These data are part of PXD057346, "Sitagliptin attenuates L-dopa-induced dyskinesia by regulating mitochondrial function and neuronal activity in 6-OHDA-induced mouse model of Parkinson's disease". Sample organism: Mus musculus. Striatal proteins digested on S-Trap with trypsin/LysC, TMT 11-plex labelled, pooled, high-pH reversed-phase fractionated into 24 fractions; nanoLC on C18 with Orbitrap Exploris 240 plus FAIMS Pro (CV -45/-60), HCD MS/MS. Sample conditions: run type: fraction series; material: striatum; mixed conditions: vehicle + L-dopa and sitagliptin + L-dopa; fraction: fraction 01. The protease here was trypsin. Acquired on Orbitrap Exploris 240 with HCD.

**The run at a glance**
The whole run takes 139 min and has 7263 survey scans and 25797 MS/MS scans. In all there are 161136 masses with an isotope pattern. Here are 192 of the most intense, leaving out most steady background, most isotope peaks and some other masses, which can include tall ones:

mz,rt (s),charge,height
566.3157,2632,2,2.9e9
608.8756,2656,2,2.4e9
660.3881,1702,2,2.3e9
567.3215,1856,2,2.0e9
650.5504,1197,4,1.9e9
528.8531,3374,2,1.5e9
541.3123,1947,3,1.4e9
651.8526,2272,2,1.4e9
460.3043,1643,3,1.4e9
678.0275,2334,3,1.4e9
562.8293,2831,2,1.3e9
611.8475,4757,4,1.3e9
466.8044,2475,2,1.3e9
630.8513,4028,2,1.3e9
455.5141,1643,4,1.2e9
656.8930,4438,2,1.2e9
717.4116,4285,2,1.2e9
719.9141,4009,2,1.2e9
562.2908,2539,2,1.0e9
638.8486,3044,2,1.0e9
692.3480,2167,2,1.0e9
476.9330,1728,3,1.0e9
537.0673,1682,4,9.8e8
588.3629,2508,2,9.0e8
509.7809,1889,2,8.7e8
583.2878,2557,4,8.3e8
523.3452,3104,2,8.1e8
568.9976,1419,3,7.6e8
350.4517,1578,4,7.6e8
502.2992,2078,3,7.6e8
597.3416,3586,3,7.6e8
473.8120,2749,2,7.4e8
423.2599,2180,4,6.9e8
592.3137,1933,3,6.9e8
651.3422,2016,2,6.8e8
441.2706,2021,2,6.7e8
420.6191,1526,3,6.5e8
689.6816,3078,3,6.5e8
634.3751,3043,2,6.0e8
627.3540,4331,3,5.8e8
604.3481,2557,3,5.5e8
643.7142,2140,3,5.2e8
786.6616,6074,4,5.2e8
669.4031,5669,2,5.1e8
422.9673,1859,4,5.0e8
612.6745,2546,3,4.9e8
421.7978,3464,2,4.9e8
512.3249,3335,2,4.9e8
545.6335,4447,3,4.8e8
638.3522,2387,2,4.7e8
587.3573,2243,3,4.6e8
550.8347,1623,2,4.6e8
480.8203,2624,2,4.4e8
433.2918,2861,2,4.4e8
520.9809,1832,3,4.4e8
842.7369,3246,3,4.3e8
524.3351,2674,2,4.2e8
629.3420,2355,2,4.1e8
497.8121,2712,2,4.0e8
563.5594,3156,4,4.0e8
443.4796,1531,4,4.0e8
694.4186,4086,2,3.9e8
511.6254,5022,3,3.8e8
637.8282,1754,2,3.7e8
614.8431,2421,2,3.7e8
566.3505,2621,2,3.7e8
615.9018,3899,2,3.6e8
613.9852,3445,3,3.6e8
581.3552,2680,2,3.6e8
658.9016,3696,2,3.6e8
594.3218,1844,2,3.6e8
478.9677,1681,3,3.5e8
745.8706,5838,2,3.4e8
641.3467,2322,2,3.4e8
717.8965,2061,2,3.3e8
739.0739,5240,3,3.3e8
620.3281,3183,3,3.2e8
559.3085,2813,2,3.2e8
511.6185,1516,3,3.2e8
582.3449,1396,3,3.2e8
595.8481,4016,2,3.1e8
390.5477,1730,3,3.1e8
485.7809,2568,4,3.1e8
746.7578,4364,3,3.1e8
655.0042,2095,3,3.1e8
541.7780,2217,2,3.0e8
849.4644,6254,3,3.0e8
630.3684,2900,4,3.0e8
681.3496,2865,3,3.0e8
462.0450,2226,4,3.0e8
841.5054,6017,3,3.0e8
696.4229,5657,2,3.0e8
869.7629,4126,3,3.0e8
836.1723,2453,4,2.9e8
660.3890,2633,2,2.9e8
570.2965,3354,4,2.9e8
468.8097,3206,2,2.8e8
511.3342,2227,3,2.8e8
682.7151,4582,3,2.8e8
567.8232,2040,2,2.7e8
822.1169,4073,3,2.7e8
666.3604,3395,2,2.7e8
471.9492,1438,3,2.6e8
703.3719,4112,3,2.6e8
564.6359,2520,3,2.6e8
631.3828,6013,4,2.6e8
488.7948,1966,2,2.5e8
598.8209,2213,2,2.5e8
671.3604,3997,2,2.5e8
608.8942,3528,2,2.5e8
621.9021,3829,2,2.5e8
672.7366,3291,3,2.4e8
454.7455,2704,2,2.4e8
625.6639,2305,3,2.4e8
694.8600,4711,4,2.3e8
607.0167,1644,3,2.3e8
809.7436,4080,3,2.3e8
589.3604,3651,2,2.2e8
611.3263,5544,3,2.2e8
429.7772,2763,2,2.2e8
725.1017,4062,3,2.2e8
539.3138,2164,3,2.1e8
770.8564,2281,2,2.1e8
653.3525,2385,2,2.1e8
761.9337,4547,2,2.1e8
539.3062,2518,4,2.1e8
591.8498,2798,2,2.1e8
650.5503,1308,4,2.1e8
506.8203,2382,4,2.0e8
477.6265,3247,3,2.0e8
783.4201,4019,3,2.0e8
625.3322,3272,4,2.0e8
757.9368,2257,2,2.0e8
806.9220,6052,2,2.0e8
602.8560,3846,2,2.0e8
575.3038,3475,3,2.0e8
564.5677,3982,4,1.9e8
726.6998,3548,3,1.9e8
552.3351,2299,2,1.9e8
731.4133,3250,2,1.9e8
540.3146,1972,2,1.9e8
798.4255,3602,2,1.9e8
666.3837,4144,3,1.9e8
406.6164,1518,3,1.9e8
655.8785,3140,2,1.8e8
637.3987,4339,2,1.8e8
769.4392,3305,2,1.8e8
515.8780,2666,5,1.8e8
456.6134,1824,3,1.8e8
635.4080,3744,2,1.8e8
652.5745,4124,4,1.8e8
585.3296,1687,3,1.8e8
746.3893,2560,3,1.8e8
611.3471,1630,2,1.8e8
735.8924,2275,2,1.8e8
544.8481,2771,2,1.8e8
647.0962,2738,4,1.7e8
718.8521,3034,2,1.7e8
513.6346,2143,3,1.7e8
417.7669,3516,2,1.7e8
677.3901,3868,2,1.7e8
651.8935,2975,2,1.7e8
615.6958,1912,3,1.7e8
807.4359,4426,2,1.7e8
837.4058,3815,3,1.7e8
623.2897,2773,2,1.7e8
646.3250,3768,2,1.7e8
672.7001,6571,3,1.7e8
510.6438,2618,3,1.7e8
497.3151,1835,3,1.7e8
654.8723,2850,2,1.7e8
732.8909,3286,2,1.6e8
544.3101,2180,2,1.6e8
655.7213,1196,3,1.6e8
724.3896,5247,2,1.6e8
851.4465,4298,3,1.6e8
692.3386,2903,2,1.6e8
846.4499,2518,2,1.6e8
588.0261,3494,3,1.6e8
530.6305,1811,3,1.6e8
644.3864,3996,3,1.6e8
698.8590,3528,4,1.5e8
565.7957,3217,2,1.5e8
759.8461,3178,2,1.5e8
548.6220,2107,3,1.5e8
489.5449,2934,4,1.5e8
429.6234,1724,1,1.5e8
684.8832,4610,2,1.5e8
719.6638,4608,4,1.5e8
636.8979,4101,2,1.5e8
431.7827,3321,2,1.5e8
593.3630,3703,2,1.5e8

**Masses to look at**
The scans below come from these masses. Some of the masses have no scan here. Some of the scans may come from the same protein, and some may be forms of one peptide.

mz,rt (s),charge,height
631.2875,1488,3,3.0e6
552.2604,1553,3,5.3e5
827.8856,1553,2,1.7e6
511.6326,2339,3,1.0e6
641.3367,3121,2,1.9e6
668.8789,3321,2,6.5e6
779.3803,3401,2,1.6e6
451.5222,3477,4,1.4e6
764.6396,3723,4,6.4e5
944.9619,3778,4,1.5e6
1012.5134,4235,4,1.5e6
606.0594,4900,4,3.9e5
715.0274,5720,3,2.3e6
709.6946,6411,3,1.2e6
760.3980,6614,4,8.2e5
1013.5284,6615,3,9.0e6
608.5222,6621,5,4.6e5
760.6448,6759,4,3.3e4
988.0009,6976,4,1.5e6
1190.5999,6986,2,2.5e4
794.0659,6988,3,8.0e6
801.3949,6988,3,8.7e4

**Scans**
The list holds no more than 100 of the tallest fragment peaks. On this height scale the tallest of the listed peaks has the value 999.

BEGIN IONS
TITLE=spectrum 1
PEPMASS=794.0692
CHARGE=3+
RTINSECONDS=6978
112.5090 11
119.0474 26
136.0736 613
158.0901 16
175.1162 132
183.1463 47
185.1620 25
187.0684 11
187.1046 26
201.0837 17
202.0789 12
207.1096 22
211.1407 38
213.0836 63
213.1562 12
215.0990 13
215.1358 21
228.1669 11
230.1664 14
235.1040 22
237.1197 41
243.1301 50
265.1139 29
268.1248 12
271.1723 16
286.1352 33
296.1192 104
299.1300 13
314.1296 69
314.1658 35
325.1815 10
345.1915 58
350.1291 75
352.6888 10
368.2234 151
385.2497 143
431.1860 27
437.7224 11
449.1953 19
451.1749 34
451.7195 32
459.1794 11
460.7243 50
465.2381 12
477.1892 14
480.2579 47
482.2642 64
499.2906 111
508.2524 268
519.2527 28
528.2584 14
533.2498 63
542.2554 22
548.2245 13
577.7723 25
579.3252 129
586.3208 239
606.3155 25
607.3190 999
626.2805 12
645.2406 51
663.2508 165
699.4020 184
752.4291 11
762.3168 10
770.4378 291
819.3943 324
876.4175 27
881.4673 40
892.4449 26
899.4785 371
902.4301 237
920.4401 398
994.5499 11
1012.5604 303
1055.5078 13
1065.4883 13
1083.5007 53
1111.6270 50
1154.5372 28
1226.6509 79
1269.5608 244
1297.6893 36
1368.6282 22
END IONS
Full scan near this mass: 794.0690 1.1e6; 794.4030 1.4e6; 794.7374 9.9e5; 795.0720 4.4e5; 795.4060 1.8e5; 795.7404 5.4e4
Identified fragments:
- 175.1162: y1 +R
- 385.2497: y3 +PI
- 499.2906: y4 +N
- 586.3208: y5 +S
- 699.4020: y6 +L
- 770.4378: y7 +A
- 899.4785: y8 +E
- 1012.5604: y9 +I
- 1111.6270: y10 +V
- 1226.6509: y11 +D
- 1297.6893: y12 +A
- 345.1915: b1 +(+229.16)-D
- 508.2524: b2 +Y
- 607.3190: b3 +V
- 819.3943: b5 +PD
- 920.4401: b6 +T
- 1083.5007: b7 +Y
- 1154.5372: b8 +A
- 1269.5608: b9 +D
- 1368.6282: b10 +V
- 158.0901: y1-NH3
- 271.1723: y2-NH3
- 368.2234: y3-NH3
- 482.2642: y4-NH3
- 752.4291: y7-H2O
- 881.4673: y8-H2O
- 994.5499: y9-H2O
- 902.4301: b6-H2O
- 1065.4883: b7-H2O
- 480.2579: a2
- 579.3252: a3
- 892.4449: a6
- 1055.5078: a7
- 183.1463: int. PI-CO
- 185.1620: int. VI-CO
- 187.0684: int. AD
- 187.1046: int. DV-CO
- 201.0837: int. EA
- 202.0789: int. SN
- 207.1096: int. YA-CO
- 211.1407: int. PI
- 213.0836: int. PD
- 213.1562: int. VI
- 215.0990: int. DV
- 215.1358: int. IE-CO
- 235.1040: int. YA
- 237.1197: int. TY-CO
- 243.1301: int. IE
- 265.1139: int. TY
- 286.1352: int. ADV
- 296.1192: int. PDT-H2O
- 299.1300: int. SNP
- 314.1296: int. PDT
- 314.1658: int. IEA
- 325.1815: int. NPI
- 350.1291: int. YAD
- 449.1953: int. YADV
- 451.1749: int. DTYA
- 477.1892: int. PDTY
- 548.2245: int. PDTYA
- 663.2508: int. PDTYAD
- 136.0736: immonium Y
- 230.1664: cleaved tag
Potential peptides:
1. (+229.16)-DYVPDTYADVIEALSNPIR (confidence 0.99)
From: 1-phosphatidylinositol 4,5-bisphosphate phosphodiesterase beta-1 (Plcb1, Q9Z1B3)

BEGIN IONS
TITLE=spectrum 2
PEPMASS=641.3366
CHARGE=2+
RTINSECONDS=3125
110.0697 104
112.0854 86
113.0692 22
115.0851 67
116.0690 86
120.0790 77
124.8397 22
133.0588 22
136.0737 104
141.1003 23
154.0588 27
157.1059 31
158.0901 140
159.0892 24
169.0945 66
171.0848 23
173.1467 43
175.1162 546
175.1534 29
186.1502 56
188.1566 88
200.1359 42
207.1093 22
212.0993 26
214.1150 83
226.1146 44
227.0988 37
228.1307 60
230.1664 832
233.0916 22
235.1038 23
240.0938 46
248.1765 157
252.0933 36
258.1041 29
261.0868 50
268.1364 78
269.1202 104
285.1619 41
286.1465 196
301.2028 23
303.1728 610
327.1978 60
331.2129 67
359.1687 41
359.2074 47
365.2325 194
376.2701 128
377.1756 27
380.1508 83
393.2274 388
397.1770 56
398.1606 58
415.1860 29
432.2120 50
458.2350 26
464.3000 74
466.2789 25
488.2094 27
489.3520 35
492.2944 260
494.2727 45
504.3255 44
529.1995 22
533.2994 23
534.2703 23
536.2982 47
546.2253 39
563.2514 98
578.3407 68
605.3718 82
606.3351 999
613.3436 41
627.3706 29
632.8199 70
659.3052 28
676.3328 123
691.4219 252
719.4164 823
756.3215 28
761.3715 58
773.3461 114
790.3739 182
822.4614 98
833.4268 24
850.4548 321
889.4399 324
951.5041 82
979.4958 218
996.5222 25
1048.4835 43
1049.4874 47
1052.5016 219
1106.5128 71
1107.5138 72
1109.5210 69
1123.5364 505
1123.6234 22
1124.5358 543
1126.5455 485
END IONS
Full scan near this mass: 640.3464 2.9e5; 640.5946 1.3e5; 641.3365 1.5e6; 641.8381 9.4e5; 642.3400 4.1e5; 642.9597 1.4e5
Identified fragments:
- 175.1162: y1 +R
- 303.1728: y2 +Q
- 432.2120: y3 +E
- 563.2514: y4 +M
- 676.3328: y5 +L
- 790.3739: y6 +N
- 889.4399: y7 +V
- 393.2274: b1 +(+229.16)-Y
- 492.2944: b2 +V
- 606.3351: b3 +N
- 719.4164: b4 +L
- 850.4548: b5 +M
- 979.4958: b6 +E
- 157.1059: y1-H2O
- 158.0901: y1-NH3
- 285.1619: y2-H2O
- 286.1465: y2-NH3
- 415.1860: y3-NH3
- 546.2253: y4-NH3
- 659.3052: y5-NH3
- 773.3461: y6-NH3
- 833.4268: b5-NH3
- 365.2325: a1
- 464.3000: a2
- 578.3407: a3
- 691.4219: a4
- 822.4614: a5
- 951.5041: a6
- 632.8199: prec-NH3(2+)
- 200.1359: int. NL-CO
- 214.1150: int. VN
- 228.1307: int. NL
- 233.0916: int. ME-CO
- 240.0938: int. EQ-H2O
- 258.1041: int. EQ
- 261.0868: int. ME
- 327.1978: int. VNL
- 359.1687: int. NLM
- 458.2350: int. VNLM
- 488.2094: int. NLME
- 112.0854: immonium R-NH3
- 136.0737: immonium Y
- 230.1664: cleaved tag
Potential peptides:
1. (+229.16)-YVNLMEQR (confidence 0.99)
From: 1-phosphatidylinositol 4,5-bisphosphate phosphodiesterase beta-1 (Plcb1, Q9Z1B3)

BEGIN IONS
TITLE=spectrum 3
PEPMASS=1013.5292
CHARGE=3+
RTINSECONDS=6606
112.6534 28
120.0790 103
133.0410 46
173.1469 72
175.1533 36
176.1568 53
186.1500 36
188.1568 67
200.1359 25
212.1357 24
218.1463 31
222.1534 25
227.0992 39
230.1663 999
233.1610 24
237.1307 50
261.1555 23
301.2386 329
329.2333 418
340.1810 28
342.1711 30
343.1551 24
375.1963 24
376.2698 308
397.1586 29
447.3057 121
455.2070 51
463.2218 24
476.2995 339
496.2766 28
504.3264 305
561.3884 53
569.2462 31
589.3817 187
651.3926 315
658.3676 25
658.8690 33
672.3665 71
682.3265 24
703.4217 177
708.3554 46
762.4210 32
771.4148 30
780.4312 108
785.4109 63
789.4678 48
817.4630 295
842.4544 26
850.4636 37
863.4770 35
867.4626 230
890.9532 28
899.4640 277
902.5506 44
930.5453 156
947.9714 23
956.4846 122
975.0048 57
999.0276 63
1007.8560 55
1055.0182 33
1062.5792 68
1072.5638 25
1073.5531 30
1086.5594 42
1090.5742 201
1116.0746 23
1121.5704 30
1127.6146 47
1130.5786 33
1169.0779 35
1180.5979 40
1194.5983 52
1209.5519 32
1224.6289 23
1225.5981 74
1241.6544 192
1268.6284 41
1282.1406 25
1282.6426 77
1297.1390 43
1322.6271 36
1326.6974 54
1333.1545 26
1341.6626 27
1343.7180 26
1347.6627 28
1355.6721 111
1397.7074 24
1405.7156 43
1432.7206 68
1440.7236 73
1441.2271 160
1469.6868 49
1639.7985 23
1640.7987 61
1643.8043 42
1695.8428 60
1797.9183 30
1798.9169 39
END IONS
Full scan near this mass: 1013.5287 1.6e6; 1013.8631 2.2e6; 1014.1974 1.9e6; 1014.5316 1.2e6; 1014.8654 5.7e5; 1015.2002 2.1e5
Identified fragments:
- 376.2698: y1 +K(+229.16)
- 447.3057: y2 +A
- 504.3264: y3 +G
- 651.3926: y4 +F
- 780.4312: y5 +E
- 867.4626: y6 +S
- 1127.6146: y8 +IF
- 1241.6544: y9 +N
- 1695.8428: y13
- 975.0048: y15(2+) +PR
- 1055.0182: y16(2+) +C(+57.02)
- 1225.5981: y19(2+) +NNL
- 1282.1406: y20(2+) +L
- 1355.6721: y21(2+) +F
- 329.2333: b1 +(+229.16)-V
- 476.2995: b2 +F
- 589.3817: b3 +L
- 703.4217: b4 +N
- 817.4630: b5 +N
- 930.5453: b6 +L
- 1090.5742: b7 +C(+57.02)
- 1343.7180: b9 +PR
- 672.3665: b9(2+)
- 785.4109: b11(2+) +PE
- 1797.9183: b13 +ID
- 899.4640: b13(2+)
- 956.4846: b14(2+) +N
- 1086.5594: b16(2+) +IF
- 1194.5983: b18(2+) +SE
- 762.4210: y5-H2O
- 1224.6289: y9-NH3
- 1072.5638: b7-H2O
- 1073.5531: b7-NH3
- 1326.6974: b9-NH3
- 890.9532: b13-NH3(2+)
- 947.9714: b14-NH3(2+)
- 1121.5704: b17-NH3(2+)
- 301.2386: a1
- 561.3884: a3
- 789.4678: a5
- 902.5506: a6
- 1062.5792: a7
- 1007.8560: prec-NH3(3+)
- 227.0992: int. PE
- 233.1610: int. FL-CO
- 261.1555: int. FL
- 340.1810: int. PEI
- 342.1711: int. LNN
- 343.1551: int. IDN
- 375.1963: int. FLN
- 455.2070: int. PEID
- 496.2766: int. RPEI
- 569.2462: int. PEIDN
- 682.3265: int. PEIDNI
- 708.3554: int. PRPEID
- 120.0790: immonium F
- 133.0410: immonium C(cam)
- 230.1663: cleaved tag
- 1798.9169: b13 M+1
Potential peptides:
1. (+229.16)-VFLNNLC(+57.02)PRPEIDNIFSEFGAK(+229.16) (confidence 0.99)
From: 1-phosphatidylinositol 4,5-bisphosphate phosphodiesterase beta-1 (Plcb1, Q9Z1B3)

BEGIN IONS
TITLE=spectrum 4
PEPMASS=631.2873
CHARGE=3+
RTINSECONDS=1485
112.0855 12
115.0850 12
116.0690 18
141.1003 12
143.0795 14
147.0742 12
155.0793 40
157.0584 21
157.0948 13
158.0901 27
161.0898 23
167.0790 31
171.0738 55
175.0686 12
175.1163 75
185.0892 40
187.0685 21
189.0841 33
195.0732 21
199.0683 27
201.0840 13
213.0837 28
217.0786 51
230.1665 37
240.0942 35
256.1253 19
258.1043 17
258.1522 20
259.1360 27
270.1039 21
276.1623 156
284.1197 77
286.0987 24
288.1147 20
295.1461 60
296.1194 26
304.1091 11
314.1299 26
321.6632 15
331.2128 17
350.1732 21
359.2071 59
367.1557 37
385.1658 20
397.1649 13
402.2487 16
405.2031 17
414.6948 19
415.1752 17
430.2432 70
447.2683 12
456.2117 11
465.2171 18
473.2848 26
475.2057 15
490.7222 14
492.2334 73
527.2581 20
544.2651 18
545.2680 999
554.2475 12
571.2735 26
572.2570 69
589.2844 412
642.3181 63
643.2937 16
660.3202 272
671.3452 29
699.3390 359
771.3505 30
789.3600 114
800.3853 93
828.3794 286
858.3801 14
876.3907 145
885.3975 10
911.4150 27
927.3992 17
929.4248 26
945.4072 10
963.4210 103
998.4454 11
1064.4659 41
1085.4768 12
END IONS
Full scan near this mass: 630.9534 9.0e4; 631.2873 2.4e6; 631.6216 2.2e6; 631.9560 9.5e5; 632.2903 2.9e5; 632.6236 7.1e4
Identified fragments:
- 175.1163: y1 +R
- 276.1623: y2 +T
- 405.2031: y3 +E
- 492.2334: y4 +S
- 589.2844: y5 +P
- 295.1461: y5(2+)
- 660.3202: y6 +A
- 789.3600: y7 +E
- 876.3907: y8 +S
- 963.4210: y9 +S
- 1064.4659: y10 +T
- 359.2071: b1 +(+229.16)-E
- 430.2432: b2 +A
- 545.2680: b3 +D
- 642.3181: b4 +P
- 699.3390: b5 +G
- 828.3794: b6 +E
- 929.4248: b7 +T
- 158.0901: y1-NH3
- 258.1522: y2-H2O
- 259.1360: y2-NH3
- 475.2057: y4-NH3
- 571.2735: y5-H2O
- 572.2570: y5-NH3
- 643.2937: y6-NH3
- 771.3505: y7-H2O
- 858.3801: y8-H2O
- 945.4072: y9-H2O
- 527.2581: b3-H2O
- 911.4150: b7-H2O
- 998.4454: b8-H2O
- 1085.4768: b9-H2O
- 331.2128: a1
- 402.2487: a2
- 671.3452: a5
- 800.3853: a6
- 147.0742: int. SS-CO
- 155.0793: int. PG
- 157.0584: int. SS-H2O
- 157.0948: int. PS-CO
- 161.0898: int. TS-CO
- 167.0790: int. PS-H2O
- 171.0738: int. TS-H2O
- 175.0686: int. SS
- 185.0892: int. PS
- 187.0685: int. AD
- 189.0841: int. TS
- 199.0683: int. SE-H2O
- 201.0840: int. EA
- 213.0837: int. DP
- 217.0786: int. SE
- 256.1253: int. APS
- 270.1039: int. DPG
- 284.1197: int. ADP
- 286.0987: int. SSE-H2O
- 288.1147: int. GET
- 296.1194: int. PSE-H2O
- 304.1091: int. SSE
- 314.1299: int. PSE
- 385.1658: int. PGET
- 415.1752: int. PSET
- 112.0855: immonium R-NH3
- 230.1665: cleaved tag
Potential peptides:
1. (+229.16)-EADPGETSSEAPSETR (confidence 0.99)
From: 1-phosphatidylinositol 4,5-bisphosphate phosphodiesterase beta-1 (Plcb1, Q9Z1B3)

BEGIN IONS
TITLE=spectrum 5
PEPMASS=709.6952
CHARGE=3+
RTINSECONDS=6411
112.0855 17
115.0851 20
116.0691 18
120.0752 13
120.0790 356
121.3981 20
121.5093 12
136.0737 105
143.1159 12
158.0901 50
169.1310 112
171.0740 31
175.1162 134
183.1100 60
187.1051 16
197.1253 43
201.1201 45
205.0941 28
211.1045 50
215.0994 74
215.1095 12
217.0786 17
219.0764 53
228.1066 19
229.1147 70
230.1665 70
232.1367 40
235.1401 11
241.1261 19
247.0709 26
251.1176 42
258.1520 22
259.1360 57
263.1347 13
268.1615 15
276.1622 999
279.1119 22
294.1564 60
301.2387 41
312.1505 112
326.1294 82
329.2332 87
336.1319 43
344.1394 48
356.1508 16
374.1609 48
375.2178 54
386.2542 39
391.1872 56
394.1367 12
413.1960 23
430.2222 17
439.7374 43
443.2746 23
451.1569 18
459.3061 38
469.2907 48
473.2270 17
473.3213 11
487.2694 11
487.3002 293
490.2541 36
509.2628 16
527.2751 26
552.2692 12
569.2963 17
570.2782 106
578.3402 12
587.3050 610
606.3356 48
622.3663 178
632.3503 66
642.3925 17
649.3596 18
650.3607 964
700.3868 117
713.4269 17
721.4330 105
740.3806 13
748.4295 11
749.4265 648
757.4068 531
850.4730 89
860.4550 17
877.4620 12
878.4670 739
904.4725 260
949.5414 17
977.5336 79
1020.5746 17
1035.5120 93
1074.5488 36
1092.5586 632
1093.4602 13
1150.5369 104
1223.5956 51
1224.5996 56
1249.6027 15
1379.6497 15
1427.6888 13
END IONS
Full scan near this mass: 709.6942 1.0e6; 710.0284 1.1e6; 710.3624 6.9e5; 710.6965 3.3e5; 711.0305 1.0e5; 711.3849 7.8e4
Identified fragments:
- 175.1162: y1 +R
- 276.1622: y2 +T
- 391.1872: y3 +D
- 490.2541: y4 +V
- 587.3050: y5 +P
- 294.1564: y5(2+)
- 700.3868: y6 +L
- 757.4068: y7 +G
- 904.4725: y8 +F
- 1035.5120: y9 +M
- 1150.5369: y10 +D
- 1249.6027: y11 +V
- 329.2332: b1 +(+229.16)-V
- 386.2542: b2 +G
- 487.3002: b3 +T
- 650.3607: b4 +Y
- 749.4265: b5 +V
- 878.4670: b6 +E
- 977.5336: b7 +V
- 1092.5586: b8 +D
- 1223.5956: b9 +M
- 1427.6888: b11 +FG
- 158.0901: y1-NH3
- 258.1520: y2-H2O
- 259.1360: y2-NH3
- 374.1609: y3-NH3
- 473.2270: y4-NH3
- 569.2963: y5-H2O
- 570.2782: y5-NH3
- 740.3806: y7-NH3
- 469.2907: b3-H2O
- 632.3503: b4-H2O
- 860.4550: b6-H2O
- 1074.5488: b8-H2O
- 301.2387: a1
- 459.3061: a3
- 622.3663: a4
- 721.4330: a5
- 850.4730: a6
- 949.5414: a7
- 169.1310: int. PV-CO
- 187.1051: int. VD-CO
- 197.1253: int. PV
- 201.1201: int. VE-CO
- 205.0941: int. FG
- 211.1045: int. VE-H2O
- 215.0994: int. VD
- 217.0786: int. DT
- 219.0764: int. DM-CO
- 229.1147: int. VE
- 235.1401: int. YV-CO
- 247.0709: int. DM
- 251.1176: int. MF-CO
- 263.1347: int. YV
- 268.1615: int. GLP
- 279.1119: int. MF
- 312.1505: int. PVD
- 326.1294: int. EVD-H2O
- 336.1319: int. MFG
- 344.1394: int. EVD
- 394.1367: int. DMF
- 413.1960: int. PVDT
- 451.1569: int. DMFG
- 112.0855: immonium R-NH3
- 120.0790: immonium F
- 136.0737: immonium Y
- 230.1665: cleaved tag
- 1224.5996: b9 M+1
Potential peptides:
1. (+229.16)-VGTYVEVDMFGLPVDTR (confidence 0.99)
From: 1-phosphatidylinositol 4,5-bisphosphate phosphodiesterase beta-1 (Plcb1, Q9Z1B3)

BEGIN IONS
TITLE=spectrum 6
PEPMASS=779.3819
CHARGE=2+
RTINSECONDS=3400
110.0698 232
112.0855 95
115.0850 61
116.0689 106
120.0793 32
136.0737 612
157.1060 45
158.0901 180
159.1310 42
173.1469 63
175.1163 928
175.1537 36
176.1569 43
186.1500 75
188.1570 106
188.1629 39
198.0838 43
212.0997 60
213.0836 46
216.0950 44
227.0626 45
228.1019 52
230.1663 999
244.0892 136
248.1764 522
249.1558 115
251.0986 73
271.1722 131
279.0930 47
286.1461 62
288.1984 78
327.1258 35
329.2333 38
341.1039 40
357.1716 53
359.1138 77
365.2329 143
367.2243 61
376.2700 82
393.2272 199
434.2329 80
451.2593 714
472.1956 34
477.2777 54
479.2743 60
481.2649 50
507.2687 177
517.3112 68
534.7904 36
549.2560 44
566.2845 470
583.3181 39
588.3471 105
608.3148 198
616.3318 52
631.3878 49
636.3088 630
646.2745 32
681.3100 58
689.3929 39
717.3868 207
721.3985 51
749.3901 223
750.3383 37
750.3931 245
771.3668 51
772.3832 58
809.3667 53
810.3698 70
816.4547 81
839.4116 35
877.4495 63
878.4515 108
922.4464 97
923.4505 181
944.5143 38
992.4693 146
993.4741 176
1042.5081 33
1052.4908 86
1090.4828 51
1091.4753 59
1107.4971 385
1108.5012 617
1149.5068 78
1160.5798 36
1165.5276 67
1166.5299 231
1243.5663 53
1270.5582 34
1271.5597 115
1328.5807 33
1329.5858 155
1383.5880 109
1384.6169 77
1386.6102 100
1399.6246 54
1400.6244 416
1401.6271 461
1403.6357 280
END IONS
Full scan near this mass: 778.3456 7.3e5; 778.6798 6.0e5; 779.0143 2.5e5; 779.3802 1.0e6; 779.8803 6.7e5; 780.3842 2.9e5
Identified fragments:
- 175.1163: y1 +R
- 288.1984: y2 +L
- 451.2593: y3 +Y
- 566.2845: y4 +D
- 681.3100: y5 +N(+0.98)
- 809.3667: y6 +Q
- 922.4464: y7 +I
- 1165.5276: y9 +NE
- 393.2272: b1 +(+229.16)-Y
- 507.2687: b2 +N
- 636.3088: b3 +E
- 749.3901: b4 +I
- 877.4495: b5 +Q
- 992.4693: b6 +N(+0.98)
- 1107.4971: b7 +D
- 1270.5582: b8 +Y
- 157.1060: y1-H2O
- 158.0901: y1-NH3
- 271.1722: y2-NH3
- 434.2329: y3-NH3
- 549.2560: y4-NH3
- 365.2329: a1
- 479.2743: a2
- 608.3148: a3
- 721.3985: a4
- 216.0950: int. NE-CO
- 244.0892: int. NE
- 251.0986: int. DY-CO
- 279.0930: int. DY
- 357.1716: int. NEI
- 359.1138: int. QN(+0.98)D
- 472.1956: int. IQN(+0.98)D
- 112.0855: immonium R-NH3
- 136.0737: immonium Y
- 230.1663: cleaved tag
- 993.4741: b6 M+1
Potential peptides:
1. (+229.16)-YNEIQN(+0.98)DYLR (confidence 0.99)
From: 1-phosphatidylinositol 4,5-bisphosphate phosphodiesterase beta-1 (Plcb1, Q9Z1B3)

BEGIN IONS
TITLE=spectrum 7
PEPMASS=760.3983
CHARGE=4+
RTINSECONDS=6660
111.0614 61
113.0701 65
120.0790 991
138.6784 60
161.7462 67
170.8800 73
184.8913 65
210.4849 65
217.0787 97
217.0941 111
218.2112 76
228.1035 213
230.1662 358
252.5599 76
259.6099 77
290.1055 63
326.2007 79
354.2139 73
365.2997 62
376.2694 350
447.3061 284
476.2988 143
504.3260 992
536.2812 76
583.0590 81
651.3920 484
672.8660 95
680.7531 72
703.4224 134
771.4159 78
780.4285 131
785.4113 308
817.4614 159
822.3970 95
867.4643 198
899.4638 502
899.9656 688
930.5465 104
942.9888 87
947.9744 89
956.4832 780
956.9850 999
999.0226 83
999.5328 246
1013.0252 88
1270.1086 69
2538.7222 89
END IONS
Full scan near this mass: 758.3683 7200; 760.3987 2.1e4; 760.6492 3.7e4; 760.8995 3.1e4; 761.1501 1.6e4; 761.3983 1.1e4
Same neutral mass as scan 3, at another charge. Shared peaks include scan 3's b13(2+), b14(2+), y1, y2, y3, y4, y5 and y6.
Identified fragments:
- 376.2694: y1 +K(+229.16)
- 447.3061: y2 +A
- 504.3260: y3 +G
- 651.3920: y4 +F
- 326.2007: y4(2+)
- 780.4285: y5 +E
- 867.4643: y6 +S
- 476.2988: b2 +(+229.16)-VF
- 703.4224: b4 +LN
- 817.4614: b5 +N
- 930.5465: b6 +L
- 785.4113: b11(2+)
- 899.4638: b13(2+) +ID
- 956.4832: b14(2+) +N
- 1013.0252: b15(2+) +I
- 947.9744: b14-NH3(2+)
- 217.0787: int. SE
- 120.0790: immonium F
- 230.1662: cleaved tag
- 899.9656: b13(2+) M+1
- 956.9850: b14(2+) M+1
Potential peptides:
1. (+229.16)-VFLNNLC(+57.02)PRPEIDNIFSEFGAK(+229.16) (confidence 0.99)
From: 1-phosphatidylinositol 4,5-bisphosphate phosphodiesterase beta-1 (Plcb1, Q9Z1B3)

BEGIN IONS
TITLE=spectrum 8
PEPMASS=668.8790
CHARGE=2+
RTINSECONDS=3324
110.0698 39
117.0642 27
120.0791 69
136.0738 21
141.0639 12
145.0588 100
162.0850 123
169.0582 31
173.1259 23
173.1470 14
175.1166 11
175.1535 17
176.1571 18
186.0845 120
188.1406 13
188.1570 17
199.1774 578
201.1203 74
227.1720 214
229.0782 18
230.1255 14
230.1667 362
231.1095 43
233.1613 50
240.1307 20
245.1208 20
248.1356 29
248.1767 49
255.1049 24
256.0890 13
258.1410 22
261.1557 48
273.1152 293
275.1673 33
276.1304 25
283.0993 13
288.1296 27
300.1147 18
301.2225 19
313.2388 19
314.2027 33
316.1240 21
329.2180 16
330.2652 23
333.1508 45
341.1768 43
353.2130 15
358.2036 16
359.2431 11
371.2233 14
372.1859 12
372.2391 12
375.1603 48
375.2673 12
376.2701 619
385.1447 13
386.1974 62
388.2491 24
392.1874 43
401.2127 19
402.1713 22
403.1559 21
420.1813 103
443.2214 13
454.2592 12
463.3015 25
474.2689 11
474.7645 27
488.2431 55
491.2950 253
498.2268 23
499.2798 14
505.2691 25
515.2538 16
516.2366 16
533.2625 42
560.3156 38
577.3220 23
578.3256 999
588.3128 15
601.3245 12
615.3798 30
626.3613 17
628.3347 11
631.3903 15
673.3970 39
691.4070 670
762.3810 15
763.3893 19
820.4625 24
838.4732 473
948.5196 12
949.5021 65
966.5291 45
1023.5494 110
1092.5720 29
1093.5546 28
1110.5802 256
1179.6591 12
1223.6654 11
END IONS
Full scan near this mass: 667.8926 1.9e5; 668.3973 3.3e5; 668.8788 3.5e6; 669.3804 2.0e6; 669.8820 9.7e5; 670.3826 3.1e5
Identified fragments:
- 376.2701: y1 +K(+229.16)
- 491.2950: y2 +D
- 578.3256: y3 +S
- 691.4070: y4 +L
- 838.4732: y5 +F
- 966.5291: y6 +Q
- 1023.5494: y7 +G
- 1110.5802: y8 +S
- 1223.6654: y9 +I
- 227.1720: b2 +II
- 314.2027: b3 +S
- 371.2233: b4 +G
- 499.2798: b5 +Q
- 359.2431: y1-NH3
- 474.2689: y2-NH3
- 560.3156: y3-H2O
- 673.3970: y4-H2O
- 820.4625: y5-H2O
- 948.5196: y6-H2O
- 949.5021: y6-NH3
- 474.7645: y6-H2O(2+)
- 1092.5720: y8-H2O
- 1093.5546: y8-NH3
- 353.2130: b4-H2O
- 628.3347: b6-H2O
- 199.1774: a2
- 117.0642: int. SG-CO
- 145.0588: int. SG
- 173.1259: int. IS-CO
- 186.0845: int. GQ
- 201.1203: int. IS
- 233.1613: int. FL-CO
- 240.1307: int. ISG-H2O
- 248.1356: int. QF-CO
- 255.1049: int. SGQ-H2O
- 258.1410: int. ISG
- 261.1557: int. FL
- 273.1152: int. SGQ
- 276.1304: int. QF
- 333.1508: int. GQF
- 386.1974: int. ISGQ
- 420.1813: int. SGQF
- 120.0791: immonium F
- 230.1667: cleaved tag
Potential peptides:
1. IISGQFLSDK(+229.16) (confidence 0.99)
From: 1-phosphatidylinositol 4,5-bisphosphate phosphodiesterase beta-1 (Plcb1, Q9Z1B3)

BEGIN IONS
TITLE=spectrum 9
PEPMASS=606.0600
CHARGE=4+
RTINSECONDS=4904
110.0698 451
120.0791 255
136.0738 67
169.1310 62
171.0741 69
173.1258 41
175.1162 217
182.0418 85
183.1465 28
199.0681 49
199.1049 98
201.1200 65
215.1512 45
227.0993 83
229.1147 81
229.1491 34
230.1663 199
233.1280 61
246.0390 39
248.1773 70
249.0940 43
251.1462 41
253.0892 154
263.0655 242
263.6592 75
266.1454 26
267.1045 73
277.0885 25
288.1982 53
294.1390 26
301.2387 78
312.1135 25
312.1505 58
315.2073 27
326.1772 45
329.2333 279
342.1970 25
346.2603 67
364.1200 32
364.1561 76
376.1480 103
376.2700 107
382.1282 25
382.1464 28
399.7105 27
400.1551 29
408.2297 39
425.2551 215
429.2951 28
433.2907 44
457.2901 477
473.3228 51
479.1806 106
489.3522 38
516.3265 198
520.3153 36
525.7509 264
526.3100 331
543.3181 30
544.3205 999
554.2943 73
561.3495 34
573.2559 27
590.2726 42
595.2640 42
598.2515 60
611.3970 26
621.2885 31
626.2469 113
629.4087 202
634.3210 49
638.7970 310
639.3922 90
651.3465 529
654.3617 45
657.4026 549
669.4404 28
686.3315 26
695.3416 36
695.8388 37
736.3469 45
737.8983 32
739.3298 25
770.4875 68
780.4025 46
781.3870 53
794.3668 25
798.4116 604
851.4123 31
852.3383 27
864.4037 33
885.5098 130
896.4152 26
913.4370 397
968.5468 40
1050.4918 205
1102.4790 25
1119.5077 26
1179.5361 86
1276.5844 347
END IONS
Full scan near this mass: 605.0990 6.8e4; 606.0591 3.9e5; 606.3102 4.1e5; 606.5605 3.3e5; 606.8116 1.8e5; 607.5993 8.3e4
Identified fragments:
- 175.1162: y1 +R
- 288.1982: y2 +L
- 425.2551: y3 +H
- 554.2943: y4 +E
- 651.3465: y5 +P
- 326.1772: y5(2+)
- 798.4116: y6 +F
- 399.7105: y6(2+)
- 913.4370: y7 +D
- 1050.4918: y8 +H
- 525.7509: y8(2+)
- 1179.5361: y9 +E
- 590.2726: y9(2+)
- 1276.5844: y10 +P
- 638.7970: y10(2+)
- 695.3416: y11(2+) +L
- 329.2333: b1 +(+229.16)-V
- 457.2901: b2 +Q
- 544.3205: b3 +S
- 657.4026: b4 +L
- 770.4875: b5 +L
- 885.5098: b6 +D
- 408.2297: y3-NH3
- 634.3210: y5-NH3
- 780.4025: y6-H2O
- 781.3870: y6-NH3
- 896.4152: y7-NH3
- 686.3315: y11-H2O(2+)
- 526.3100: b3-H2O
- 639.3922: b4-H2O
- 968.5468: b7-CH4SO
- 301.2387: a1
- 429.2951: a2
- 516.3265: a3
- 629.4087: a4
- 173.1258: int. SL-CO
- 199.1049: int. PE-CO
- 201.1200: int. SL
- 227.0993: int. PE
- 229.1147: int. LD
- 249.0940: int. EH-H2O
- 251.1462: int. HL
- 253.0892: int. HD
- 263.0655: int. DM(+15.99)
- 267.1045: int. EH
- 342.1970: int. LLD
- 364.1200: int. EHD-H2O
- 364.1561: int. PEH
- 376.1480: int. LDM(+15.99)
- 382.1282: int. EHD
- 400.1551: int. HDF
- 479.1806: int. PEHD
- 626.2469: int. PEHDF
- 110.0698: immonium H
- 120.0791: immonium F
- 230.1663: cleaved tag
- 695.8388: y11(2+) M+1
Potential peptides:
1. (+229.16)-VQSLLDM(+15.99)LPEHDFPEHLR (confidence 0.99)
From: Lactosylceramide alpha-2,3-sialyltransferase (St3gal5, O88829)

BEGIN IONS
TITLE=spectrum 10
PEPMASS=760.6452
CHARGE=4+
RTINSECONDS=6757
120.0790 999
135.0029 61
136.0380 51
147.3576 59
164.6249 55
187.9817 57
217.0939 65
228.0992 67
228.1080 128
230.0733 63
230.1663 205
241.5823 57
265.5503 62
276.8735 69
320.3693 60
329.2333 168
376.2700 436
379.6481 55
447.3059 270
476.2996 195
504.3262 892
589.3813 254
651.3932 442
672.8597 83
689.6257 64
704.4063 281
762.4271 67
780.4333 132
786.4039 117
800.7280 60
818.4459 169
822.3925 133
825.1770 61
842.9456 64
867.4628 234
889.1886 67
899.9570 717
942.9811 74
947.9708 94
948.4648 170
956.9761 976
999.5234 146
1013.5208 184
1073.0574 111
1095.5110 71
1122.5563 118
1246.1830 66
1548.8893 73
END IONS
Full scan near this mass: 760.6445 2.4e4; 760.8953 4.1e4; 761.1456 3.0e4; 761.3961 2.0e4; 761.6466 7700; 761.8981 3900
Compared with scan 3, the neutral mass is about 0.99 Da heavier. Shared peaks include that scan's b2, b3, y1, y2, y3, y4, y5 and y6. Shifted by that mass, divided by the ion's charge: scan 3's b4 to 704.4063, b5 to 818.4459, b9(2+) to 672.8597, b13(2+) to 899.9570, b14(2+) to 956.9761.
Identified fragments:
- 376.2700: y1 +K(+229.16)
- 447.3059: y2 +A
- 504.3262: y3 +G
- 651.3932: y4 +F
- 780.4333: y5 +E
- 867.4628: y6 +S
- 329.2333: b1 +(+229.16)-V
- 476.2996: b2 +F
- 589.3813: b3 +L
- 704.4063: b4 +N(+0.98)
- 818.4459: b5 +N
- 672.8597: b9(2+)
- 899.9570: b13(2+)
- 956.9761: b14(2+) +N
- 1013.5208: b15(2+) +I
- 762.4271: y5-H2O
- 947.9708: b14-H2O(2+)
- 948.4648: b14-NH3(2+)
- 230.0733: int. N(+0.98)N
- 120.0790: immonium F
- 230.1663: cleaved tag
Potential peptides:
1. (+229.16)-VFLN(+0.98)NLC(+57.02)PRPEIDNIFSEFGAK(+229.16) (confidence 0.95)
From: 1-phosphatidylinositol 4,5-bisphosphate phosphodiesterase beta-1 (Plcb1, Q9Z1B3)

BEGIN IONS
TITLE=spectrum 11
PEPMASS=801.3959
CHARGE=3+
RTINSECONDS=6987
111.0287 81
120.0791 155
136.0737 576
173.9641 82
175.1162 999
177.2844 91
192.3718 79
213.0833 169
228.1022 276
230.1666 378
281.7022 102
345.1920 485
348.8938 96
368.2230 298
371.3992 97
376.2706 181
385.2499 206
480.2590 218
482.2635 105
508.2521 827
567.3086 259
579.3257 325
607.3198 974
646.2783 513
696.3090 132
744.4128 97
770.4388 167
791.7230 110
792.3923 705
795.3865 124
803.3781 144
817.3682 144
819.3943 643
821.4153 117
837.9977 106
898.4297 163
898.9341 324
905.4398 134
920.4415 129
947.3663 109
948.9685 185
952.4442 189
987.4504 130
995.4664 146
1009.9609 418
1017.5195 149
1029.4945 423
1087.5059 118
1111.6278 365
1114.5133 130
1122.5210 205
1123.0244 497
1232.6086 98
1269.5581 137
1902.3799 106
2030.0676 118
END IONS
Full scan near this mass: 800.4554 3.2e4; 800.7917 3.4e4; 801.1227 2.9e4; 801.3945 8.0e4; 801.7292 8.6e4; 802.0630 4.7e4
Compared with scan 1, the neutral mass is about 21.98 Da heavier. The peaks in common include that scan's b2, b3, b5, b6, y1, y3, y7 and y10.
Identified fragments:
- 175.1162: y1 +R
- 385.2499: y3 +PI
- 770.4388: y7
- 1111.6278: y10 +VIE
- 792.3923: y14(2+)
- 898.4297: y16(2+) +PD
- 1029.4945: y18(2+) +YV
- 345.1920: b1 +(+229.16)-D
- 508.2521: b2 +Y
- 607.3198: b3 +V
- 819.3943: b5 +PD
- 920.4415: b6 +T
- 368.2230: y3-NH3
- 482.2635: y4-NH3
- 480.2590: a2
- 579.3257: a3
- 795.3865: prec-H2O(3+)
- 213.0833: int. PD
- 136.0737: immonium Y
- 230.1666: cleaved tag
- 898.9341: y16(2+) M+1
Potential peptides:
1. (+229.16)-DYVPDTYADVIEALSNPIR with a sodium ion in place of a proton (+21.982 Da) (unlocalised) (confidence 0.90)
From: 1-phosphatidylinositol 4,5-bisphosphate phosphodiesterase beta-1 (Plcb1, Q9Z1B3)

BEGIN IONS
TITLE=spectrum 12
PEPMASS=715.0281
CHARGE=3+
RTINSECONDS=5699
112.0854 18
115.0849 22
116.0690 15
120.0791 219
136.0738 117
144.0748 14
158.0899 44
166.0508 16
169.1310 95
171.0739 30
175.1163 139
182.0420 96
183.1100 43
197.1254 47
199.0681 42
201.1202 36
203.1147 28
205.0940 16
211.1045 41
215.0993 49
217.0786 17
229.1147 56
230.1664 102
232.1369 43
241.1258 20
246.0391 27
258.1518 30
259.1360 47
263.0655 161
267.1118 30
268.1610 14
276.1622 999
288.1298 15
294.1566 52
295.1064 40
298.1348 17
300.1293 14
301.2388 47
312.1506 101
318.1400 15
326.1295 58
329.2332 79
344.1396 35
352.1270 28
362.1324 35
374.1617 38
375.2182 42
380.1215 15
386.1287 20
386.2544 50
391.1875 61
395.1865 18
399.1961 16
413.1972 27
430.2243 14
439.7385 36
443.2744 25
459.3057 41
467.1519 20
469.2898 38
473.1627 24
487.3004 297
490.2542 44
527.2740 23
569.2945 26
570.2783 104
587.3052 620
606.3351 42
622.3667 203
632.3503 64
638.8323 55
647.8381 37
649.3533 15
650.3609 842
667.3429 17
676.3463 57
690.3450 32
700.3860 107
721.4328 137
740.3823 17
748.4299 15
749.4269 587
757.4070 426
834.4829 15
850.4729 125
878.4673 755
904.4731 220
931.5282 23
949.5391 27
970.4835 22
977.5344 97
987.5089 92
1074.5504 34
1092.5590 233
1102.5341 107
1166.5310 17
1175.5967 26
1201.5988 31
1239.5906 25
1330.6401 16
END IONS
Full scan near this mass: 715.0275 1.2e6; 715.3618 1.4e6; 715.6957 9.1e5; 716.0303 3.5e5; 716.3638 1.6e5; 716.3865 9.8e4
Compared with scan 5, the neutral mass is about 16.00 Da heavier. Recurring here: scan 5's y2, y3, y4, y5, y5(2+), y6, y7 and y8. Shifted by that mass: scan 5's b9 to 1239.5906, y10 to 1166.5310.
Identified fragments:
- 175.1163: y1 +R
- 276.1622: y2 +T
- 391.1875: y3 +D
- 490.2542: y4 +V
- 587.3052: y5 +P
- 294.1566: y5(2+)
- 700.3860: y6 +L
- 757.4070: y7 +G
- 904.4731: y8 +F
- 1166.5310: y10 +DM(+15.99)
- 329.2332: b1 +(+229.16)-V
- 386.2544: b2 +G
- 487.3004: b3 +T
- 650.3609: b4 +Y
- 749.4269: b5 +V
- 878.4673: b6 +E
- 977.5344: b7 +V
- 1092.5590: b8 +D
- 1239.5906: b9 +M(+15.99)
- 158.0899: y1-NH3
- 258.1518: y2-H2O
- 259.1360: y2-NH3
- 374.1617: y3-NH3
- 569.2945: y5-H2O
- 570.2783: y5-NH3
- 740.3823: y7-NH3
- 987.5089: y9-CH4SO
- 1102.5341: y10-CH4SO
- 1201.5988: y11-CH4SO
- 1330.6401: y12-CH4SO
- 469.2898: b3-H2O
- 632.3503: b4-H2O
- 1074.5504: b8-H2O
- 1175.5967: b9-CH4SO
- 301.2388: a1
- 459.3057: a3
- 622.3667: a4
- 721.4328: a5
- 850.4729: a6
- 949.5391: a7
- 169.1310: int. PV-CO
- 197.1254: int. PV
- 199.0681: int. DT-H2O
- 201.1202: int. VE-CO
- 205.0940: int. FG
- 211.1045: int. VE-H2O
- 215.0993: int. VD
- 217.0786: int. DT
- 229.1147: int. VE
- 263.0655: int. DM(+15.99)
- 267.1118: int. M(+15.99)F-CO
- 268.1610: int. GLP
- 295.1064: int. M(+15.99)F
- 312.1506: int. PVD
- 326.1295: int. EVD-H2O
- 344.1396: int. EVD
- 352.1270: int. M(+15.99)FG
- 362.1324: int. VDM(+15.99)
- 413.1972: int. PVDT
- 467.1519: int. DM(+15.99)FG
- 112.0854: immonium R-NH3
- 120.0791: immonium F
- 136.0738: immonium Y
- 230.1664: cleaved tag
Potential peptides:
1. (+229.16)-VGTYVEVDM(+15.99)FGLPVDTR (confidence 0.99)
From: 1-phosphatidylinositol 4,5-bisphosphate phosphodiesterase beta-1 (Plcb1, Q9Z1B3)

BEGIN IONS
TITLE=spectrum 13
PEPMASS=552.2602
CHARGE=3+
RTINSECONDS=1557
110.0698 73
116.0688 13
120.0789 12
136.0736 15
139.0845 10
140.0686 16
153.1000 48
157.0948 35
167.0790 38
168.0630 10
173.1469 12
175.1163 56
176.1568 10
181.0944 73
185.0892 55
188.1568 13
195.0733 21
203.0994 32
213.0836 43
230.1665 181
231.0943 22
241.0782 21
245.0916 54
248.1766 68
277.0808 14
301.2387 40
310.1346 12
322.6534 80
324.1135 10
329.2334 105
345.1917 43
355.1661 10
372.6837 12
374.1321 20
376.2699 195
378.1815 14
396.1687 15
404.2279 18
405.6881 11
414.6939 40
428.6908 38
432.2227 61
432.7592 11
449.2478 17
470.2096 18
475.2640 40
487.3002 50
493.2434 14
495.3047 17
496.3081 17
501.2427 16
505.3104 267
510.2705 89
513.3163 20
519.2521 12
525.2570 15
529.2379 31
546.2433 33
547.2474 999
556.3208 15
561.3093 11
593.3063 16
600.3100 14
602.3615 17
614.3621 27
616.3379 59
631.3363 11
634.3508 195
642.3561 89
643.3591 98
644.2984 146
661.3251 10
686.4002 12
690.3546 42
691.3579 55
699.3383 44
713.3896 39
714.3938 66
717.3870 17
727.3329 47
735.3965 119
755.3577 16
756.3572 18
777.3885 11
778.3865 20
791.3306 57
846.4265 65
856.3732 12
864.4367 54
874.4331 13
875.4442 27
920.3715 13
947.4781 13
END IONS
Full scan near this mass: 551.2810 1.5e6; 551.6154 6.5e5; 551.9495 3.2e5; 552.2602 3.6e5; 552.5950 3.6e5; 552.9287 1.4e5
Identified fragments:
- 376.2699: y1 +K(+229.16)
- 505.3104: y2 +E
- 634.3508: y3 +E
- 735.3965: y4 +T
- 864.4367: y5 +E
- 345.1917: b1 +(+229.16)-D
- 432.2227: b2 +S
- 547.2474: b3 +D
- 644.2984: b4 +P
- 791.3306: b5 +M(+15.99)
- 920.3715: b6 +E
- 487.3002: y2-H2O
- 616.3379: y3-H2O
- 717.3870: y4-H2O
- 846.4265: y5-H2O
- 947.4781: y6-CH4SO
- 529.2379: b3-H2O
- 727.3329: b5-CH4SO
- 856.3732: b6-CH4SO
- 404.2279: a2
- 519.2521: a3
- 185.0892: int. DP-CO
- 203.0994: int. ET-CO
- 213.0836: int. DP
- 231.0943: int. ET
- 245.0916: int. PM(+15.99)
- 277.0808: int. M(+15.99)E
- 374.1321: int. PM(+15.99)E
- 230.1665: cleaved tag
Potential peptides:
1. (+229.16)-DSDPM(+15.99)ETEEK(+229.16) (confidence 0.99)
From: 26S proteasome non-ATPase regulatory subunit 1 (Psmd1, Q3TXS7)
Apparently also in the isolation window: (+229.16)-VPSEAPSPM(+15.99)PTHR [z=3] - y1 175.1163, y4 510.2705, b3 513.3163, b4 642.3561, b5 713.3896

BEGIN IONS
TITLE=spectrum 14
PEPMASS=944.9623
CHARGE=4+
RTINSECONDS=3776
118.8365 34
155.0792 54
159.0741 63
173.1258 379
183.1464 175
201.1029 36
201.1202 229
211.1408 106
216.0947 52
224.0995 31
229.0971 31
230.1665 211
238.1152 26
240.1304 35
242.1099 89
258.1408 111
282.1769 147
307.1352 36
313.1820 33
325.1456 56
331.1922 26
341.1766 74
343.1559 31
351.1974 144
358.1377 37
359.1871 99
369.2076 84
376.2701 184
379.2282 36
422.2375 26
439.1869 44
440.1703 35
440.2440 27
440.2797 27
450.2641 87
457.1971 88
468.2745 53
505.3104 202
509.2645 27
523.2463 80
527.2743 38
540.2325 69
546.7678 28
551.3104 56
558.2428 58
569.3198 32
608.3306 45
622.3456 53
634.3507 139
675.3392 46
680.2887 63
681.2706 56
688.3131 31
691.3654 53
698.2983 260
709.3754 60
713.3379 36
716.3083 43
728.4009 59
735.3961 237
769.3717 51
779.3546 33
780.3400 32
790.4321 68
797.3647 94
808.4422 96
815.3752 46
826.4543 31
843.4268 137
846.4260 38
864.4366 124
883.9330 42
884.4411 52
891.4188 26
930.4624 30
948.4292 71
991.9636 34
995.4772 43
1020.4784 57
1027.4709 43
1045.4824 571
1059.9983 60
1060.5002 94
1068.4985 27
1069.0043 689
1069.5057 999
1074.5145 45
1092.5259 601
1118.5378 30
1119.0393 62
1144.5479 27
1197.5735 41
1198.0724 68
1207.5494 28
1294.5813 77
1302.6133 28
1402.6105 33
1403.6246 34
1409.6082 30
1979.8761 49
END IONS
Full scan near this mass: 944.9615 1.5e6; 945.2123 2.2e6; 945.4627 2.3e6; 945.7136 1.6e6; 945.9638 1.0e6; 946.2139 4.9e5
Compared with scan 13, the neutral mass is about 2122.06 Da heavier. The peaks in common include scan 13's y1, y2, y3, y4 and y5.
Identified fragments:
- 376.2701: y1 +K(+229.16)
- 505.3104: y2 +E
- 634.3507: y3 +E
- 735.3961: y4 +T
- 864.4366: y5 +E
- 995.4772: y6 +M
- 1092.5259: y7 +P
- 546.7678: y7(2+)
- 1207.5494: y8 +D
- 1294.5813: y9 +S
- 1409.6082: y10 +D
- 883.9330: y11(2+) +K(+229.16)
- 991.9636: y13(2+) +SE
- 1020.4784: y14(2+) +G
- 1069.0043: y15(2+) +P
- 1118.5378: y16(2+) +V
- 1197.5735: y18(2+) +GT
- 201.1202: b2 +TV
- 258.1408: b3 +G
- 359.1871: b4 +T
- 569.3198: b6 +PI
- 826.4543: b9 +ASV
- 846.4260: y5-H2O
- 1074.5145: y7-H2O
- 1059.9983: y15-H2O(2+)
- 1060.5002: y15-NH3(2+)
- 240.1304: b3-H2O
- 341.1766: b4-H2O
- 551.3104: b6-H2O
- 622.3456: b7-H2O
- 709.3754: b8-H2O
- 808.4422: b9-H2O
- 173.1258: a2
- 331.1922: a4
- 155.0792: int. PG
- 159.0741: int. GT
- 183.1464: int. PI-CO
- 201.1029: int. PM-CO
- 211.1408: int. PI
- 216.0947: int. TN
- 224.0995: int. PGS-H2O
- 229.0971: int. PM
- 242.1099: int. PGS
- 282.1769: int. PIA
- 343.1559: int. PGST
- 358.1377: int. PME
- 369.2076: int. GTPI
- 457.1971: int. PGSTN
- 468.2745: int. PIASV
- 558.2428: int. PGSTNT
- 675.3392: int. K(+229.16)DSD
- 728.4009: int. PGSEK(+229.16)
- 843.4268: int. PGSEK(+229.16)D
- 230.1665: cleaved tag
- 884.4411: y11(2+) M+1
- 1069.5057: y15(2+) M+1
- 1119.0393: y16(2+) M+1
- 1198.0724: y18(2+) M+1
Potential peptides:
1. TVGTPIASVPGSTNTGTVPGSEK(+229.16)DSDPMETEEK(+229.16) (confidence 0.99)
From: 26S proteasome non-ATPase regulatory subunit 1 (Psmd1, Q3TXS7)

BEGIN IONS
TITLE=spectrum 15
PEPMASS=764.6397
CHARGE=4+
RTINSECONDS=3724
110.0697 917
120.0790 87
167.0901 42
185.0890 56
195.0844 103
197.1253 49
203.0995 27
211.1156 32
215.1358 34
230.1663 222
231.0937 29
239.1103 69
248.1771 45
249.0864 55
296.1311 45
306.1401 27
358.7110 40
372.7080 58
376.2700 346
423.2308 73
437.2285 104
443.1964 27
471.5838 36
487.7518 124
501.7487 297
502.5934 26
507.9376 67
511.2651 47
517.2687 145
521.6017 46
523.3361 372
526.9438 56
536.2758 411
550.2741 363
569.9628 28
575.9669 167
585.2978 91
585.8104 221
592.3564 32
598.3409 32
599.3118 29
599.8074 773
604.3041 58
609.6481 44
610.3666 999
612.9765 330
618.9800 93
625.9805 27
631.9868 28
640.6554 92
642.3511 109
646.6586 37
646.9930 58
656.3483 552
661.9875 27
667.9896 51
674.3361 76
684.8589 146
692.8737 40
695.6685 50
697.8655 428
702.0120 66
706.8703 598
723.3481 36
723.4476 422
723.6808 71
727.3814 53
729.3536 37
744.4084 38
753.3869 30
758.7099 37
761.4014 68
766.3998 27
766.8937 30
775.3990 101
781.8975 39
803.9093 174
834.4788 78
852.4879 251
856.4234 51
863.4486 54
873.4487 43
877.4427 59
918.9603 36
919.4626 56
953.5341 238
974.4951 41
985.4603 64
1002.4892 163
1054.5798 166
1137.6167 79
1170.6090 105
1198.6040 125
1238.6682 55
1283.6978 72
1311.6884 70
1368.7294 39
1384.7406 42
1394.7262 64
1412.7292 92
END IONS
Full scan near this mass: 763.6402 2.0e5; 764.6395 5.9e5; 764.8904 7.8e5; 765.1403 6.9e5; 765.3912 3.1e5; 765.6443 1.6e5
Identified fragments:
- 376.2700: y1 +K(+229.16)
- 523.3361: y2 +F
- 610.3666: y3 +S
- 723.4476: y4 +I
- 852.4879: y5 +E
- 953.5341: y6 +T
- 1054.5798: y7 +T
- 744.4084: b5
- 372.7080: b5(2+)
- 873.4487: b6 +E
- 437.2285: b6(2+)
- 1002.4892: b7 +E
- 501.7487: b7(2+)
- 550.2741: b8(2+) +P
- 1198.6040: b9 +V
- 599.8074: b9(2+)
- 1311.6884: b10 +I
- 656.3483: b10(2+)
- 1412.7292: b11 +T
- 706.8703: b11(2+)
- 775.3990: b12(2+) +H
- 517.2687: b12(3+)
- 803.9093: b13(2+) +G
- 536.2758: b13(3+)
- 877.4427: b14(2+) +F
- 585.2978: b14(3+)
- 618.9800: b15(3+) +T
- 667.9896: b16(3+) +M(+15.99)
- 592.3564: y3-H2O
- 834.4788: y5-H2O
- 1137.6167: y8-CH4SO
- 1238.6682: y9-CH4SO
- 598.3409: b4-NH3
- 727.3814: b5-NH3
- 856.4234: b6-NH3
- 985.4603: b7-NH3
- 1394.7262: b11-H2O
- 697.8655: b11-H2O(2+)
- 766.3998: b12-H2O(2+)
- 766.8937: b12-NH3(2+)
- 918.9603: b15-H2O(2+)
- 974.4951: a7
- 1170.6090: a9
- 1283.6978: a10
- 1384.7406: a11
- 167.0901: int. HG-CO
- 185.0890: int. TT-H2O
- 195.0844: int. HG
- 197.1253: int. PV
- 203.0995: int. TT
- 211.1156: int. TH-CO
- 215.1358: int. IT
- 231.0937: int. TE
- 239.1103: int. TH
- 249.0864: int. TM(+15.99)
- 296.1311: int. THG
- 306.1401: int. GFT
- 443.1964: int. THGF
- 110.0697: immonium H
- 120.0790: immonium F
- 230.1663: cleaved tag
- 919.4626: b15-H2O(2+) M+1
Potential peptides:
1. (+229.16)-GRTAEEEPVITHGFTM(+15.99)TTEISFK(+229.16) (confidence 0.99)
From: 1-phosphatidylinositol 4,5-bisphosphate phosphodiesterase beta-1 (Plcb1, Q9Z1B3)

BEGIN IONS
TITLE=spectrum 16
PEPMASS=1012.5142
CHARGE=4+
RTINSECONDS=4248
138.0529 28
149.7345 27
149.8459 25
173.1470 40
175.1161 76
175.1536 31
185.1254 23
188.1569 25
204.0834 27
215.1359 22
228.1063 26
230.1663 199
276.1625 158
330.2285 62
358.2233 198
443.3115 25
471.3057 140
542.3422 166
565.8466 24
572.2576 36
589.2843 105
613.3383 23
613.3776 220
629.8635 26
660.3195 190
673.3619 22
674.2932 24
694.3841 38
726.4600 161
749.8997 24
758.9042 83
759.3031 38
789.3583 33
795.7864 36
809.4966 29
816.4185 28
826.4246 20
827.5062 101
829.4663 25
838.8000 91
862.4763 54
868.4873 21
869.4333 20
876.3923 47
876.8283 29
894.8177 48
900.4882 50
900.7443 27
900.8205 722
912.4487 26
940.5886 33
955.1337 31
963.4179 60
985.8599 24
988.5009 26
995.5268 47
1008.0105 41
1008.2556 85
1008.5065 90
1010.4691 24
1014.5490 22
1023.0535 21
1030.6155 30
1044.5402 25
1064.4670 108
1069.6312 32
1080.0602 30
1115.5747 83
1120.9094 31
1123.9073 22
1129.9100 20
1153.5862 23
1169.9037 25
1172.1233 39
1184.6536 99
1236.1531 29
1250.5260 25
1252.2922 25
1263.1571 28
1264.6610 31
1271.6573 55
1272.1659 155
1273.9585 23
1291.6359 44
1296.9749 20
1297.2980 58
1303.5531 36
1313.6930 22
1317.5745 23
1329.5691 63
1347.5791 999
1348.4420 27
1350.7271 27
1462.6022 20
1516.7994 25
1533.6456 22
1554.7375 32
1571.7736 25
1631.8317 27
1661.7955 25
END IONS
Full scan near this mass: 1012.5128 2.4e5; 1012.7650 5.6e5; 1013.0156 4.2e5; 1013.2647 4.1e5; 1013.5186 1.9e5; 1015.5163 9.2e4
Compared with scan 4, this peptide measures about 2155.19 Da heavier. The peaks in common include that scan's y1, y2, y5, y6, y7, y8, y9 and y10.
Identified fragments:
- 175.1161: y1 +R
- 276.1625: y2 +T
- 589.2843: y5 +PSE
- 660.3195: y6 +A
- 789.3583: y7 +E
- 876.3923: y8 +S
- 963.4179: y9 +S
- 1064.4670: y10 +T
- 1250.5260: y12 +GE
- 1347.5791: y13 +P
- 674.2932: y13(2+)
- 1462.6022: y14 +D
- 1533.6456: y15 +A
- 1010.4691: y17(2+) +K(+229.16)E
- 955.1337: y22(3+)
- 358.2233: b1 +(+229.16)-Q
- 471.3057: b2 +L
- 542.3422: b3 +A
- 613.3776: b4 +A
- 726.4600: b5 +L
- 827.5062: b6 +T
- 940.5886: b7 +L
- 1069.6312: b8 +E
- 1184.6536: b9 +D
- 1313.6930: b10 +E
- 1571.7736: b12 +EE
- 1014.5490: b14(2+) +VK(+229.16)
- 795.7864: b15(3+) +K(+229.16)
- 838.8000: b16(3+) +E
- 862.4763: b17(3+) +A
- 1350.7271: b18(2+) +D
- 900.8205: b18(3+)
- 1129.9100: b25(3+)
- 1153.5862: b26(3+) +A
- 1291.6359: b30(3+)
- 572.2576: y5-NH3
- 1329.5691: y13-H2O
- 809.4966: b6-H2O
- 1554.7375: b12-NH3
- 330.2285: a1
- 443.3115: a2
- 1008.0105: prec-H2O(4+)
- 1008.2556: prec-NH3(4+)
- 185.1254: int. LA
- 215.1359: int. LT
- 673.3619: int. K(+229.16)EAD
- 230.1663: cleaved tag
- 1008.5065: prec-NH3(4+) M+1
Potential peptides:
1. (+229.16)-QLAALTLEDEEEVK(+229.16)K(+229.16)EADPGETSSEAPSETR (confidence 0.99)
From: 1-phosphatidylinositol 4,5-bisphosphate phosphodiesterase beta-1 (Plcb1, Q9Z1B3)

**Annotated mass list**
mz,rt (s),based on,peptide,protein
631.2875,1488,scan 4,(+229.16)-EADPGETSSEAPSETR,Plcb1
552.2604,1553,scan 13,(+229.16)-DSDPM(+15.99)ETEEK(+229.16),Psmd1
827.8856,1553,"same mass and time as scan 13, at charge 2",(+229.16)-DSDPM(+15.99)ETEEK(+229.16),Psmd1
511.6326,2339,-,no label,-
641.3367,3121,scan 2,(+229.16)-YVNLMEQR,Plcb1
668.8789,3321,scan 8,IISGQFLSDK(+229.16),Plcb1
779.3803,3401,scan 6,(+229.16)-YNEIQN(+0.98)DYLR,Plcb1
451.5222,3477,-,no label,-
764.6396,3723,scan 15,(+229.16)-GRTAEEEPVITHGFTM(+15.99)TTEISFK(+229.16),Plcb1
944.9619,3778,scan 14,TVGTPIASVPGSTNTGTVPGSEK(+229.16)DSDPMETEEK(+229.16),Psmd1
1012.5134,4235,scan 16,(+229.16)-QLAALTLEDEEEVK(+229.16)K(+229.16)EADPGETSSEAPSETR,Plcb1
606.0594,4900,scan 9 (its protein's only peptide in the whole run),(+229.16)-VQSLLDM(+15.99)LPEHDFPEHLR,St3gal5 (rests on one peptide)
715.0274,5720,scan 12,(+229.16)-VGTYVEVDM(+15.99)FGLPVDTR,Plcb1
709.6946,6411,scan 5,(+229.16)-VGTYVEVDMFGLPVDTR,Plcb1
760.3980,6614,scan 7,(+229.16)-VFLNNLC(+57.02)PRPEIDNIFSEFGAK(+229.16),Plcb1
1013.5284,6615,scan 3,(+229.16)-VFLNNLC(+57.02)PRPEIDNIFSEFGAK(+229.16),Plcb1
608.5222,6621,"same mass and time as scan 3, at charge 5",(+229.16)-VFLNNLC(+57.02)PRPEIDNIFSEFGAK(+229.16),Plcb1
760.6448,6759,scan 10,(+229.16)-VFLN(+0.98)NLC(+57.02)PRPEIDNIFSEFGAK(+229.16),Plcb1
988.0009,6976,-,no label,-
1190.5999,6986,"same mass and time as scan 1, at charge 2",(+229.16)-DYVPDTYADVIEALSNPIR,Plcb1
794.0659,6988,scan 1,(+229.16)-DYVPDTYADVIEALSNPIR,Plcb1
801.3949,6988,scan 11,(+229.16)-DYVPDTYADVIEALSNPIR with a sodium ion in place of a proton (+21.982 Da) (unlocalised),Plcb1

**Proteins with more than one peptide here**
- Scans 1, 2, 3, 4, 5, 6, 7, 8, 10, 11, 12, 15 and 16: 9 peptides of 1-phosphatidylinositol 4,5-bisphosphate phosphodiesterase beta-1 (Plcb1, Q9Z1B3). These scans cover residues 214-235, 367-389, 682-691, 693-709, 797-823, 826-856 and 952-961 of its 1216 residues.
- Scans 13 and 14: 2 peptides of 26S proteasome non-ATPase regulatory subunit 1 (Psmd1, Q3TXS7). These scans cover residues 270-302 of its 953 residues.